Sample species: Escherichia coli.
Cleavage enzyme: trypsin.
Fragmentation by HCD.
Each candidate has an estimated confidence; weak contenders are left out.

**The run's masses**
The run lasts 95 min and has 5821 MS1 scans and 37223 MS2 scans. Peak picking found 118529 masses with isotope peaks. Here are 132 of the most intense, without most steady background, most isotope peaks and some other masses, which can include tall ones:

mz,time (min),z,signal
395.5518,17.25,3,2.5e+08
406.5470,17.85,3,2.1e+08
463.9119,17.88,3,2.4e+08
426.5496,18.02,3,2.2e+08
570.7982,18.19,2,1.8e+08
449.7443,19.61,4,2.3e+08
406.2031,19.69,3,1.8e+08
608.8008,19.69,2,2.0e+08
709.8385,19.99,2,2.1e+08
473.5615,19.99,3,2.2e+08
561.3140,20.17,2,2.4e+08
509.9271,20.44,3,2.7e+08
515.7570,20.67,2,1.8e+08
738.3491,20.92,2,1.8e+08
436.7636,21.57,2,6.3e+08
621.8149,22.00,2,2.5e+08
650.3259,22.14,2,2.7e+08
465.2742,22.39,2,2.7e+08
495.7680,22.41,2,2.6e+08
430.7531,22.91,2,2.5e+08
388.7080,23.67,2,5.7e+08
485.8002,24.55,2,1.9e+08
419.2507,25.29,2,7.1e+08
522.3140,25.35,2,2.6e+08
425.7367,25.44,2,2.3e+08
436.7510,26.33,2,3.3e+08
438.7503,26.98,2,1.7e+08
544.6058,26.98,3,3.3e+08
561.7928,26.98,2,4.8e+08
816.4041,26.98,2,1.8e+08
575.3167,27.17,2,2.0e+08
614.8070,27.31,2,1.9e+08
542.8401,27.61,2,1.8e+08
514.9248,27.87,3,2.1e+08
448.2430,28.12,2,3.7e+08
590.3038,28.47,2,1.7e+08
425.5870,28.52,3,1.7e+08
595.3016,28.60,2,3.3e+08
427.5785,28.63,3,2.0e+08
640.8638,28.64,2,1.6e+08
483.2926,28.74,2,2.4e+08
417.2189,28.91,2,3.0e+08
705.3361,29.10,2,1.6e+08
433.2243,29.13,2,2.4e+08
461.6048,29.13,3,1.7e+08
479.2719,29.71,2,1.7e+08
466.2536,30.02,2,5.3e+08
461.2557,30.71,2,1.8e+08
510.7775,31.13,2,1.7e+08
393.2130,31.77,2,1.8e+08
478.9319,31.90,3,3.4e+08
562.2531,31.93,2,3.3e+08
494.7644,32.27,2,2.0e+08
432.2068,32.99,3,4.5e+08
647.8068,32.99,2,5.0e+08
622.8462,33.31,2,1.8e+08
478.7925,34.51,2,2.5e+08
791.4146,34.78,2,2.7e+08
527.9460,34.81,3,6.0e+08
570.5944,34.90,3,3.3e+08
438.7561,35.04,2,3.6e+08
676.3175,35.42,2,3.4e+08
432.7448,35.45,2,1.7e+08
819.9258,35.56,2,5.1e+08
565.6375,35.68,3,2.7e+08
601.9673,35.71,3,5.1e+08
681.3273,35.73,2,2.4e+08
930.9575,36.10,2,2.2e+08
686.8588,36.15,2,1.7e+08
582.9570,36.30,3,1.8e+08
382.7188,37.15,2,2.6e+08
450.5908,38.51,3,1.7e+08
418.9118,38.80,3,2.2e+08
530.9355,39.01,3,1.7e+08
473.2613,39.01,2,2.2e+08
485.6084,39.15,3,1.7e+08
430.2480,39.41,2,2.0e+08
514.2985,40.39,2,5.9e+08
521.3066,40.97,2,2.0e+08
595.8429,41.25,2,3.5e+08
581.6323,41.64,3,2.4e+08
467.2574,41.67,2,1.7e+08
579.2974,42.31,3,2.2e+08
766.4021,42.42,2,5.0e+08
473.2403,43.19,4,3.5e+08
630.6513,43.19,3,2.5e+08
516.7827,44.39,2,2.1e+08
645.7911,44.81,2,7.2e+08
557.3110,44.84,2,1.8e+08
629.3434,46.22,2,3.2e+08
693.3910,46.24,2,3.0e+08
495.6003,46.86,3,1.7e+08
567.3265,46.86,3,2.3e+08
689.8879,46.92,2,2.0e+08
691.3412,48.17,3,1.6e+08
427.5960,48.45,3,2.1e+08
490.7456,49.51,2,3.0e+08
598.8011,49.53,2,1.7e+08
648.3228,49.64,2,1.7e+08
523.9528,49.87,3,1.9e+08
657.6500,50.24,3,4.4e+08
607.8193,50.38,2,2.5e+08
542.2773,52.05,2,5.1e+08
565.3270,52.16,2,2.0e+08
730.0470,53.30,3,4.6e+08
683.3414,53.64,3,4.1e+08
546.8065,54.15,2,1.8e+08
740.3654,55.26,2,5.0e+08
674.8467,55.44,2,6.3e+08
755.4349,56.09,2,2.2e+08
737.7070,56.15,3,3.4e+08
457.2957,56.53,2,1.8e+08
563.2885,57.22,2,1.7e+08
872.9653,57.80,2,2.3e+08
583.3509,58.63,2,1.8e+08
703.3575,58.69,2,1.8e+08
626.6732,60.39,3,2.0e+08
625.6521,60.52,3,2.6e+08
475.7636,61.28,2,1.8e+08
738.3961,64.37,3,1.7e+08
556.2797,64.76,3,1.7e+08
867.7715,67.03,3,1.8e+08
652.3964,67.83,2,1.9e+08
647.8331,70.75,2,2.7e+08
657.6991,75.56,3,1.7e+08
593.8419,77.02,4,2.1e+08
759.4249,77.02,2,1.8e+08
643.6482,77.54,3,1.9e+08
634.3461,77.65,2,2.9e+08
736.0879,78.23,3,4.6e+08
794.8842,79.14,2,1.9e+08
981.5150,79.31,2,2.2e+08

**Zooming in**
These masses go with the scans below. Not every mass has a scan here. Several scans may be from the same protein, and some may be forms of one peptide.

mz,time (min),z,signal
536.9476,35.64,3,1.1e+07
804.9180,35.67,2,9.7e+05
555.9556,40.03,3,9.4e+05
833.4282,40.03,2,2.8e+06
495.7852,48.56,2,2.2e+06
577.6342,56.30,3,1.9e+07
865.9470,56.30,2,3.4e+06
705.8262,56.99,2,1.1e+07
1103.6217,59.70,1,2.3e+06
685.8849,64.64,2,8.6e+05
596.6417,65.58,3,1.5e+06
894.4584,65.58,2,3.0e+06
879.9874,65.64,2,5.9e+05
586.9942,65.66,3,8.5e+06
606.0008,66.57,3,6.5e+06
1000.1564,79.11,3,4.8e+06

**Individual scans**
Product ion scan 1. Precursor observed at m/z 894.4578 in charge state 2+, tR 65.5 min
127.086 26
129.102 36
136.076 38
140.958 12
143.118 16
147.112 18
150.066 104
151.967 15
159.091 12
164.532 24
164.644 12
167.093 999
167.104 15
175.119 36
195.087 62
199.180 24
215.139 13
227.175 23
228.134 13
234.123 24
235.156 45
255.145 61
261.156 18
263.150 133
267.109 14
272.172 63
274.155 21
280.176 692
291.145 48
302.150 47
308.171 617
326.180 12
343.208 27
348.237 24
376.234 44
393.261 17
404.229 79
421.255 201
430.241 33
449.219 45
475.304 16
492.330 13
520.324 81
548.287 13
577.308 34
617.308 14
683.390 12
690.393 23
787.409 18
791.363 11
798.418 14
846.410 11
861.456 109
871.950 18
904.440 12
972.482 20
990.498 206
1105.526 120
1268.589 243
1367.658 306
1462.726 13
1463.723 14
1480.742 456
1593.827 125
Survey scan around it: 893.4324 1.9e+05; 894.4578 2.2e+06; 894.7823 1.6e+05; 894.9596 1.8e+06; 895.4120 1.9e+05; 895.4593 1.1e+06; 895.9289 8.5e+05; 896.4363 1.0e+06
Top hit: (cam)-HLIVYDEGNLFSAPR - low, 55%; else H(cam)LIVYDEGNLFSAPR - very low, 35%
The fragments leave the site open.
Fragment matches for the first candidate: {"y1": 175.119, "y2": 272.172, "y3": 343.208, "y4": 430.241, "y5": 577.308, "y6": 690.393, "y8": 861.456, "y9": 990.498, "y10": 1105.526, "y11": 1268.589, "y12": 1367.658, "y13": 1480.742, "y14": 1593.827, "b1": 195.087, "b2": 308.171, "b3": 421.255, "b4": 520.324, "b5": 683.390, "b6": 798.418, "y2-NH3": 255.145, "y3-NH3": 326.180, "y7-NH3": 787.409, "y9-H2O": 972.482, "y13-H2O": 1462.726, "y13-NH3": 1463.723, "a1": 167.093, "a2": 280.176, "a3": 393.261, "a4": 492.330, "int(LI-CO)": 199.180, "int(LI)": 227.175, "int(NL)": 228.134, "immonium Y": 136.076}

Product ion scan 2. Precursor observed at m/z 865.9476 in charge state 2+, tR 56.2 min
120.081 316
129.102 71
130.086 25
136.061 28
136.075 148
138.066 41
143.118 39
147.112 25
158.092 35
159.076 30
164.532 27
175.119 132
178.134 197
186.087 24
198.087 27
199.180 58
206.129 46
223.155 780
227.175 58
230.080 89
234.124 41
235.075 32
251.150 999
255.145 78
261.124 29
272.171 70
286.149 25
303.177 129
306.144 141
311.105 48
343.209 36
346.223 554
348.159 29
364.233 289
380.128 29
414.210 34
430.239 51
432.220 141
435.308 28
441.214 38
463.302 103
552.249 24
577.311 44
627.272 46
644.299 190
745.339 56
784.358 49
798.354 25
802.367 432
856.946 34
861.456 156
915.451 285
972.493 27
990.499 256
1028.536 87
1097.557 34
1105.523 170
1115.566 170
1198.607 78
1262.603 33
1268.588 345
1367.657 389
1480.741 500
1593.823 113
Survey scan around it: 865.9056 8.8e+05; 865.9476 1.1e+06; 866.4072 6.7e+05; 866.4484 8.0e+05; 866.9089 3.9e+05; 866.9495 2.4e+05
Top hit: HLIVYDEGNLFSAPR - very high, 99%
Fragment matches: {"y1": 175.119, "y2": 272.171, "y3": 343.209, "y4": 430.239, "y5": 577.311, "y8": 861.456, "y9": 990.499, "y10": 1105.523, "y11": 1268.588, "y12": 1367.657, "y13": 1480.741, "y14": 1593.823, "b2": 251.150, "b3": 364.233, "b4": 463.302, "y1-NH3": 158.092, "y2-NH3": 255.145, "y9-H2O": 972.493, "b3-H2O": 346.223, "a2": 223.155, "a4": 435.308, "precursor-H2O^2": 856.946, "int(LI-CO)": 199.180, "int(LI)": 227.175, "immonium F": 120.081, "immonium Y": 136.075}
Likely also present: TGFYM(ox)SLIGTPDEQR [z=2] - b2 159.076, y2 303.177, b3 306.144, y3 432.220, y5 644.299, y7 802.367, y8 915.451, y9 1028.536, y10 1115.566, y11 1262.603

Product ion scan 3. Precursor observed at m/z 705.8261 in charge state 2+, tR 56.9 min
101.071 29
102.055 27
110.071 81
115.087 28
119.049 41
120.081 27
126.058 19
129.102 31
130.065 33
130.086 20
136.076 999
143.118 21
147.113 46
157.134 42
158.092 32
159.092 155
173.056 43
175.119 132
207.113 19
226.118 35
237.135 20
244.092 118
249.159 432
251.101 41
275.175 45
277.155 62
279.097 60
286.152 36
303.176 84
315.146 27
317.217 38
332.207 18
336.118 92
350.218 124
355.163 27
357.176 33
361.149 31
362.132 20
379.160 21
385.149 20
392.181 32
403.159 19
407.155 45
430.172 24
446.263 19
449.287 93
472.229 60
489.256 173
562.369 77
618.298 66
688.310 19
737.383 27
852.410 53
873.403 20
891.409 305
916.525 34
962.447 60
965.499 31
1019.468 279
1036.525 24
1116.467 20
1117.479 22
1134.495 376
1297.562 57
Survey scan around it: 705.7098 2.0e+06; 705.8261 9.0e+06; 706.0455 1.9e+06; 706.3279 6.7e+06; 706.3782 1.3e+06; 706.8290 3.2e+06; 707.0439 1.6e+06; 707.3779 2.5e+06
Top hit: LYDGAWSEWGAR - very high, 99%
Fragment matches: {"y1": 175.119, "y3": 303.176, "y4": 489.256, "y5": 618.298, "y7": 891.409, "y8": 962.447, "y9": 1019.468, "y10": 1134.495, "y11": 1297.562, "b2": 277.155, "b3": 392.181, "y1-NH3": 158.092, "y3-NH3": 286.152, "y4-NH3": 472.229, "y7-H2O": 873.403, "b6-H2O": 688.310, "a2": 249.159, "int(DG)": 173.056, "int(DGA)": 244.092, "int(YD-CO)": 251.101, "int(YD)": 279.097, "int(GAW)": 315.146, "int(YDG)": 336.118, "int(WSE-H2O)": 385.149, "int(WSE)": 403.159, "int(YDGA)": 407.155, "int(DGAW)": 430.172, "immonium E": 102.055, "immonium Y": 136.076, "immonium W": 159.092}

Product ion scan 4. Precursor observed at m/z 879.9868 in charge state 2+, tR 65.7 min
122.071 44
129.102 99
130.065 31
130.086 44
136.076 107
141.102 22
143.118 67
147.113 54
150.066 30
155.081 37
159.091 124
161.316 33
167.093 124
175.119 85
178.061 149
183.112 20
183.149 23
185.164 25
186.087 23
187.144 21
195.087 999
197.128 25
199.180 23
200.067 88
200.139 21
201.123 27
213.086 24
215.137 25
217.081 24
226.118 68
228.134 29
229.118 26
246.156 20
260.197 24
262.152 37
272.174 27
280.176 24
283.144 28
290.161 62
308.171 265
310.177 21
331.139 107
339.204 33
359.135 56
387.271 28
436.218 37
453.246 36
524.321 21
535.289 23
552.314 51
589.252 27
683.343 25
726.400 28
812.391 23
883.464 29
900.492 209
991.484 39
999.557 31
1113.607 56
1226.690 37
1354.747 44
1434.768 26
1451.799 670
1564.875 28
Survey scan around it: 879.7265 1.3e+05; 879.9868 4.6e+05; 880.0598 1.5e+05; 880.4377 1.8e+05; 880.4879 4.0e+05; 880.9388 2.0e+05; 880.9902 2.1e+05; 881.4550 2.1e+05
Top hit: GHIPGALNVPWTELVR - very high, 99%
Fragment matches: {"y1": 175.119, "y3": 387.271, "y7": 900.492, "y8": 999.557, "y9": 1113.607, "y10": 1226.690, "y12": 1354.747, "y13": 1451.799, "y13^2": 726.400, "y14": 1564.875, "b2": 195.087, "b3": 308.171, "y7-NH3": 883.464, "y13-NH3": 1434.768, "b3-H2O": 290.161, "a2": 167.093, "a3": 280.176, "int(PG)": 155.081, "int(VP)": 197.128, "int(LN-CO)": 200.139, "int(PGA)": 226.118, "int(LN)": 228.134, "int(IPGA)": 339.204, "int(PGALN)": 453.246, "int(PGALNV)": 552.314, "immonium W": 159.091}

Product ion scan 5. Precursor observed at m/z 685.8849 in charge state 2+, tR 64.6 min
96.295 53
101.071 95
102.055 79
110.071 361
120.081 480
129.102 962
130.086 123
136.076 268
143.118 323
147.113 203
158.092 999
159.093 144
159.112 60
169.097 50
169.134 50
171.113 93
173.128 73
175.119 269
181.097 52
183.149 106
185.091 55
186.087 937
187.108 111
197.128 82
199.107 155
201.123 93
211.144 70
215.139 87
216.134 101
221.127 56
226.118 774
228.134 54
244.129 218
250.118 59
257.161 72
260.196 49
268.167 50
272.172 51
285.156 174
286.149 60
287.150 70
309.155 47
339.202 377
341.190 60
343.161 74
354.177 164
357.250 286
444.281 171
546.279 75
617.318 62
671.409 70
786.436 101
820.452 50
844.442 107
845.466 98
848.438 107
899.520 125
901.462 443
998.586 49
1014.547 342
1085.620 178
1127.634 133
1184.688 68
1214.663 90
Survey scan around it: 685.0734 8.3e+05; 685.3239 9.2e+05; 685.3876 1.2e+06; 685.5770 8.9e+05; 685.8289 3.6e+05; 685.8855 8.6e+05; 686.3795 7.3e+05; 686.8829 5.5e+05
Top hit: (cam)-VSILGGGLAGWQR - high, 85%
Fragment matches: {"y1": 175.119, "y4": 546.279, "y5": 617.318, "y8": 844.442, "y9": 901.462, "y10": 1014.547, "y11": 1127.634, "y12": 1214.663, "b2": 244.129, "y1-NH3": 158.092, "y2-NH3": 286.149, "b2-H2O": 226.118, "b3-H2O": 339.202, "a1": 129.102, "a2": 216.134, "int(LG-CO)": 143.118, "int(LG)": 171.113, "int(SI-CO)": 173.128, "int(SI)": 201.123, "int(LGG)": 228.134, "int(LGGG)": 285.156, "immonium Q": 101.071, "immonium W": 159.093}

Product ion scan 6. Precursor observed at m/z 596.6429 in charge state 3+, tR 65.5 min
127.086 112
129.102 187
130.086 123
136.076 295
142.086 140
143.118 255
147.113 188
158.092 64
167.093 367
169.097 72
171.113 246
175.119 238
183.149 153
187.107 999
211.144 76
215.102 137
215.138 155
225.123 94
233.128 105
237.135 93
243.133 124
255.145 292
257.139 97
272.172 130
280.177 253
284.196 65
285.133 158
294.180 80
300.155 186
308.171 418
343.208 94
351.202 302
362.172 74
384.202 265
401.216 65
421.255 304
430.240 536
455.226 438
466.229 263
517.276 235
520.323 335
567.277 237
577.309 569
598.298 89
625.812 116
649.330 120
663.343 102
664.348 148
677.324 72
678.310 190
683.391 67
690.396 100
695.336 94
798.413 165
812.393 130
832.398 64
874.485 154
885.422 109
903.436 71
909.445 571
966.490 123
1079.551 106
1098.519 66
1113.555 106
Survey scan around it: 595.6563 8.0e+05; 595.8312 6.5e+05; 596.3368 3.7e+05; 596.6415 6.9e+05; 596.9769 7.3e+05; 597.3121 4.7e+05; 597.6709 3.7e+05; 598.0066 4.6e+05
Top hit: (cam)-HLIVYDEGNLFSAPR - low, 40%; else H(cam)LIVYDEGNLFSAPR - very low, 30%
The fragments leave the site open.
Fragment matches for the first candidate: {"y1": 175.119, "y2": 272.172, "y3": 343.208, "y4": 430.240, "y5": 577.309, "y6": 690.396, "b2": 308.171, "b3": 421.255, "b4": 520.323, "b5": 683.391, "b6": 798.413, "b9": 1098.519, "y1-NH3": 158.092, "y2-NH3": 255.145, "b7-H2O": 909.445, "b7-H2O^2": 455.226, "a1": 167.093, "a2": 280.177, "int(AP)": 169.097, "immonium Y": 136.076}

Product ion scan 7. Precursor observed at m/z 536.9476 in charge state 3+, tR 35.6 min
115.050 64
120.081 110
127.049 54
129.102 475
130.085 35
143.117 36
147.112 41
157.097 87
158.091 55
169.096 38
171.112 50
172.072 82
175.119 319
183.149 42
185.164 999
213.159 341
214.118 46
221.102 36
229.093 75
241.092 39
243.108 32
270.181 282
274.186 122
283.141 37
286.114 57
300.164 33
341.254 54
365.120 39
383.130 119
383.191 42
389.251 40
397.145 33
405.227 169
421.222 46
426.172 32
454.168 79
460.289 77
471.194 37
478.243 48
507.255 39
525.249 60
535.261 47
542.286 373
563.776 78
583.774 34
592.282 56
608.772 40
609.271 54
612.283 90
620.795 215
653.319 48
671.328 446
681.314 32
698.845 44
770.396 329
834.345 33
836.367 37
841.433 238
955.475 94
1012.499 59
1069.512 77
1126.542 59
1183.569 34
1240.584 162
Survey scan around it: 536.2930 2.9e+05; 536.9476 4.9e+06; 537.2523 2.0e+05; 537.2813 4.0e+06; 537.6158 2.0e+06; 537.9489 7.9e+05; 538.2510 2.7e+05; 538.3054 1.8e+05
Top hit: VIGVGGGGGNAVEHMVR - very high, 99%
Fragment matches: {"y1": 175.119, "y2": 274.186, "y3": 405.227, "y4": 542.286, "y5": 671.328, "y6": 770.396, "y7": 841.433, "y7^2": 421.222, "y8": 955.475, "y8^2": 478.243, "y9": 1012.499, "y10": 1069.512, "y10^2": 535.261, "y11": 1126.542, "y11^2": 563.776, "y12": 1183.569, "y12^2": 592.282, "y13": 1240.584, "y13^2": 620.795, "y15^2": 698.845, "b2": 213.159, "b3": 270.181, "y1-NH3": 158.091, "y5-H2O": 653.319, "y12-NH3^2": 583.774, "y13-NH3^2": 612.283, "a2": 185.164, "int(GG)": 115.050, "int(GV-CO)": 129.102, "int(IG-CO)": 143.117, "int(GV)": 157.097, "int(IG)": 171.112, "int(GN)": 172.072, "int(GVG)": 214.118, "int(GGN)": 229.093, "int(GNA)": 243.108, "int(GGGN)": 286.114}

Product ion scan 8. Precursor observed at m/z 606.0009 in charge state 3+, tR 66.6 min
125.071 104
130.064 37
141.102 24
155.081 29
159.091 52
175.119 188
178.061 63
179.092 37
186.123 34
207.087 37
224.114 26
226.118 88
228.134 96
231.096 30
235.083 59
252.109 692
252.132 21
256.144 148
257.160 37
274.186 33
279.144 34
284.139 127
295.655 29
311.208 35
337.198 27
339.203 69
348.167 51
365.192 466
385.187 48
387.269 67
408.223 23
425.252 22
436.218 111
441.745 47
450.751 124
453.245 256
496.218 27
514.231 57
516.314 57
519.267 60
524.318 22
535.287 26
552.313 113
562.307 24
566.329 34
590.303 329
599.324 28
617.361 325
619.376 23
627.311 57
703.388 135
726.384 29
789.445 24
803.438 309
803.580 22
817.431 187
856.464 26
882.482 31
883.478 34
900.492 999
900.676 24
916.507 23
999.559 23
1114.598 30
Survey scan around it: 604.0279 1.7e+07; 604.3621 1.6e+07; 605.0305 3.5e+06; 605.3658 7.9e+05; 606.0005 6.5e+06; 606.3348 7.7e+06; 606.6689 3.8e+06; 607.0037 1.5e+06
Relative to scan 4, the neutral mass is about 57.02 Da heavier. Recurring here: that scan's y1, y3, y7 and y8. Moved by the same mass: that scan's b2 to 252.109, b3 to 365.192.
Top hit: (cam)-GHIPGALNVPWTELVR - moderate, 70%
Fragment matches: {"y1": 175.119, "y2": 274.186, "y3": 387.269, "y4": 516.314, "y5": 617.361, "y6": 803.438, "y7": 900.492, "y7^2": 450.751, "y8": 999.559, "b2": 252.109, "b3": 365.192, "b5": 519.267, "b6": 590.303, "b6^2": 295.655, "b7": 703.388, "b8": 817.431, "b9": 916.507, "y2-NH3": 257.160, "y7-H2O": 882.482, "y7-H2O^2": 441.745, "a2": 224.114, "a3": 337.198, "a6": 562.307, "int(PG)": 155.081, "int(PGA)": 226.118, "int(LN)": 228.134, "int(TE)": 231.096, "int(PW-CO)": 256.144, "int(PW)": 284.139, "int(IPGA)": 339.203, "int(PWT)": 385.187, "int(PGALN)": 453.245, "int(PWTE)": 514.231, "int(PGALNV)": 552.313, "int(PWTEL)": 627.311, "int(PWTELV)": 726.384, "immonium W": 159.091, "y7-H2O M+1": 883.478}

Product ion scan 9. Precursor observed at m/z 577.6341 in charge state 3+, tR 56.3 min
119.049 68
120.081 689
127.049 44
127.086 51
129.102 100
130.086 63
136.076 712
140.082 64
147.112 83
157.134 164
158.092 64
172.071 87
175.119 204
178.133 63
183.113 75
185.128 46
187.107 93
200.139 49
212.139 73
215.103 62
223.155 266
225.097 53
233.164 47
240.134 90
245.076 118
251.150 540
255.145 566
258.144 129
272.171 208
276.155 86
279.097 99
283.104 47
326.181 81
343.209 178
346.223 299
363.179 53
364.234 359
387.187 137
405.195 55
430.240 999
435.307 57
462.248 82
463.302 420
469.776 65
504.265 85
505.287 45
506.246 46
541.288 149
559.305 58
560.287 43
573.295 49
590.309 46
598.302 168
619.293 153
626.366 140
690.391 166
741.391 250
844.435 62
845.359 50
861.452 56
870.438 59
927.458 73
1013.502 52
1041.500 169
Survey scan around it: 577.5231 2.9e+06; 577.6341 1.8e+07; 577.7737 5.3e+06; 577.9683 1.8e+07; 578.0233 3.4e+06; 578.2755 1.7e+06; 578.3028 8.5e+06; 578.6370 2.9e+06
Same neutral mass as scan 2, in a different charge state and at about the same time. Recurring here: that scan's b2, b3, b4, y1, y2, y3, y4 and y8.
Top hit: HLIVYDEGNLFSAPR - very high, 99%
Fragment matches: {"y1": 175.119, "y2": 272.171, "y3": 343.209, "y4": 430.240, "y6": 690.391, "y8": 861.452, "b2": 251.150, "b3": 364.234, "b4": 463.302, "b5": 626.366, "b6": 741.391, "b7": 870.438, "b8": 927.458, "b9": 1041.500, "y1-NH3": 158.092, "y2-NH3": 255.145, "y3-NH3": 326.181, "y5-NH3": 560.287, "y8-NH3": 844.435, "b3-H2O": 346.223, "a2": 223.155, "a4": 435.307, "a9": 1013.502, "int(GN)": 172.071, "int(DE)": 245.076, "int(YD)": 279.097, "immonium F": 120.081, "immonium Y": 136.076}

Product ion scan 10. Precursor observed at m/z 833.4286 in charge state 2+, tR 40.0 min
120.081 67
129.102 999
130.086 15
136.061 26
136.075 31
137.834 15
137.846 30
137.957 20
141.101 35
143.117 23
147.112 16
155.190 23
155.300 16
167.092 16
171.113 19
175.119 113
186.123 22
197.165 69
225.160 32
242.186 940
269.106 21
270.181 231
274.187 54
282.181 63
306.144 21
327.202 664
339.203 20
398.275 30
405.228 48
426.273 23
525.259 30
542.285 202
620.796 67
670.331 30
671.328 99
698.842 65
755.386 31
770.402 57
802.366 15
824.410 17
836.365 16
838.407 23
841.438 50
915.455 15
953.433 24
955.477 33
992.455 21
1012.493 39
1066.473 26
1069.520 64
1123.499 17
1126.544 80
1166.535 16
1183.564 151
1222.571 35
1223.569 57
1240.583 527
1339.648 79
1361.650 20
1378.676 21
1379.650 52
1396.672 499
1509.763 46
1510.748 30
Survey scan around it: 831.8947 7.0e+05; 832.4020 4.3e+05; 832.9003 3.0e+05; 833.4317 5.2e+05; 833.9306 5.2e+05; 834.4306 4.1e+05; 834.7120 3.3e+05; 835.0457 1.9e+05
Against scan 7, this peptide measures about 57.02 Da heavier. The peaks in common include scan 7's y8, y9, y10, y11, y12, y13, y13^2 and y15^2. Shifted by that mass: scan 7's b2 to 270.181, b3 to 327.202.
Top hit: (cam)-VIGVGGGGGNAVEHMVR - high, 85%
Fragment matches: {"y1": 175.119, "y2": 274.187, "y3": 405.228, "y4": 542.285, "y5": 671.328, "y6": 770.402, "y7": 841.438, "y8": 955.477, "y9": 1012.493, "y10": 1069.520, "y11": 1126.544, "y12": 1183.564, "y13": 1240.583, "y13^2": 620.796, "y14": 1339.648, "y14^2": 670.331, "y15": 1396.672, "y15^2": 698.842, "y16": 1509.763, "y16^2": 755.386, "b2": 270.181, "b3": 327.202, "b4": 426.273, "y4-NH3": 525.259, "y12-NH3": 1166.535, "y13-H2O": 1222.571, "y13-NH3": 1223.569, "y15-NH3": 1379.650, "a1": 129.102, "a2": 242.186, "a4": 398.275, "int(IG-CO)": 143.117, "int(IG)": 171.113, "int(HM)": 269.106}

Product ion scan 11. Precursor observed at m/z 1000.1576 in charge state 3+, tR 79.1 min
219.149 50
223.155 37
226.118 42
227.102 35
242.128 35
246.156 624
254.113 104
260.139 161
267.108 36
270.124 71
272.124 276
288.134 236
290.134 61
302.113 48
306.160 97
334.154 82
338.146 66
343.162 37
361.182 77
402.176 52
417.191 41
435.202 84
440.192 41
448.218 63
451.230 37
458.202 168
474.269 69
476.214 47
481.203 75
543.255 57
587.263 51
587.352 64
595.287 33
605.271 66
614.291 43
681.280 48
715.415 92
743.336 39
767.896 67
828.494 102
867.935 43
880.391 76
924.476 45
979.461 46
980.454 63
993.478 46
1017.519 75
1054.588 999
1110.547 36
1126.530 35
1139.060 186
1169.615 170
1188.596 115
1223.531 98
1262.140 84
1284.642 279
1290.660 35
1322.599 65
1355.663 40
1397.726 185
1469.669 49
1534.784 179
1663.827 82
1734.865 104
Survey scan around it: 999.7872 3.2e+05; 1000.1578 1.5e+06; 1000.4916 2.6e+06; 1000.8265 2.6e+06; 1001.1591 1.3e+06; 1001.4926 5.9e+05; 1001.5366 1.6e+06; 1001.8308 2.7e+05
Top hit: STTWFVGADWLAEHIDDPEIQIIDAR - very high, 99%
Fragment matches: {"y2": 246.156, "y3": 361.182, "y4": 474.269, "y5": 587.352, "y6": 715.415, "y7": 828.494, "y9": 1054.588, "y10": 1169.615, "y11": 1284.642, "y12": 1397.726, "y13": 1534.784, "y13^2": 767.896, "y14": 1663.827, "y15": 1734.865, "y15^2": 867.935, "y16^2": 924.476, "y17^2": 1017.519, "y19^2": 1110.547, "y20^2": 1139.060, "y21^2": 1188.596, "b3": 290.134, "b4": 476.214, "b3-H2O": 272.124, "b4-H2O": 458.202, "b5-H2O": 605.271, "a4": 448.218, "int(PE)": 227.102, "int(TW-CO)": 260.139, "int(EH)": 267.108, "int(TW-H2O)": 270.124, "int(TW)": 288.134, "int(DW)": 302.113, "int(WF-CO)": 306.160, "int(WF)": 334.154, "int(AEH)": 338.146, "int(VGAD)": 343.162, "int(TWF-H2O)": 417.191, "int(TWF)": 435.202, "int(LAEH)": 451.230, "int(HIDD)": 481.203}

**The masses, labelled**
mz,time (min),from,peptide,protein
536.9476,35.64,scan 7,VIGVGGGGGNAVEHMVR,ftsZ
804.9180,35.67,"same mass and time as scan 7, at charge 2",VIGVGGGGGNAVEHMVR,ftsZ
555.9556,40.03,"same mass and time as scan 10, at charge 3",(cam)-VIGVGGGGGNAVEHMVR,ftsZ
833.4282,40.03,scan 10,(cam)-VIGVGGGGGNAVEHMVR,ftsZ
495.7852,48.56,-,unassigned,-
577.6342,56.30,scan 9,HLIVYDEGNLFSAPR,sseA
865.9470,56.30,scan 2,HLIVYDEGNLFSAPR,sseA
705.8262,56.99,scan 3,LYDGAWSEWGAR,sseA
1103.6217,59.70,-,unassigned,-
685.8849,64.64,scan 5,(cam)-VSILGGGLAGWQR,sseA
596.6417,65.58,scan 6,(cam)-HLIVYDEGNLFSAPR (only a guess),"sseA, if the peptide is right"
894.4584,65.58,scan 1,(cam)-HLIVYDEGNLFSAPR (site uncertain),sseA
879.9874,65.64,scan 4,GHIPGALNVPWTELVR,sseA
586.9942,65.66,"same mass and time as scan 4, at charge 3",GHIPGALNVPWTELVR,sseA
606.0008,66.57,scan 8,(cam)-GHIPGALNVPWTELVR (uncertain),"sseA, if the peptide is right"
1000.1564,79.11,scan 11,STTWFVGADWLAEHIDDPEIQIIDAR,sseA

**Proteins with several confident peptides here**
- Scans 1, 2, 3, 4, 5, 9 and 11: 5 peptides of 3-mercaptopyruvate sulfurtransferase (sseA, P58388). These scans cover residues 2-27, 89-103, 116-128, 194-209 and 261-272 of its 281 residues. Scans 6 and 8 may belong here too.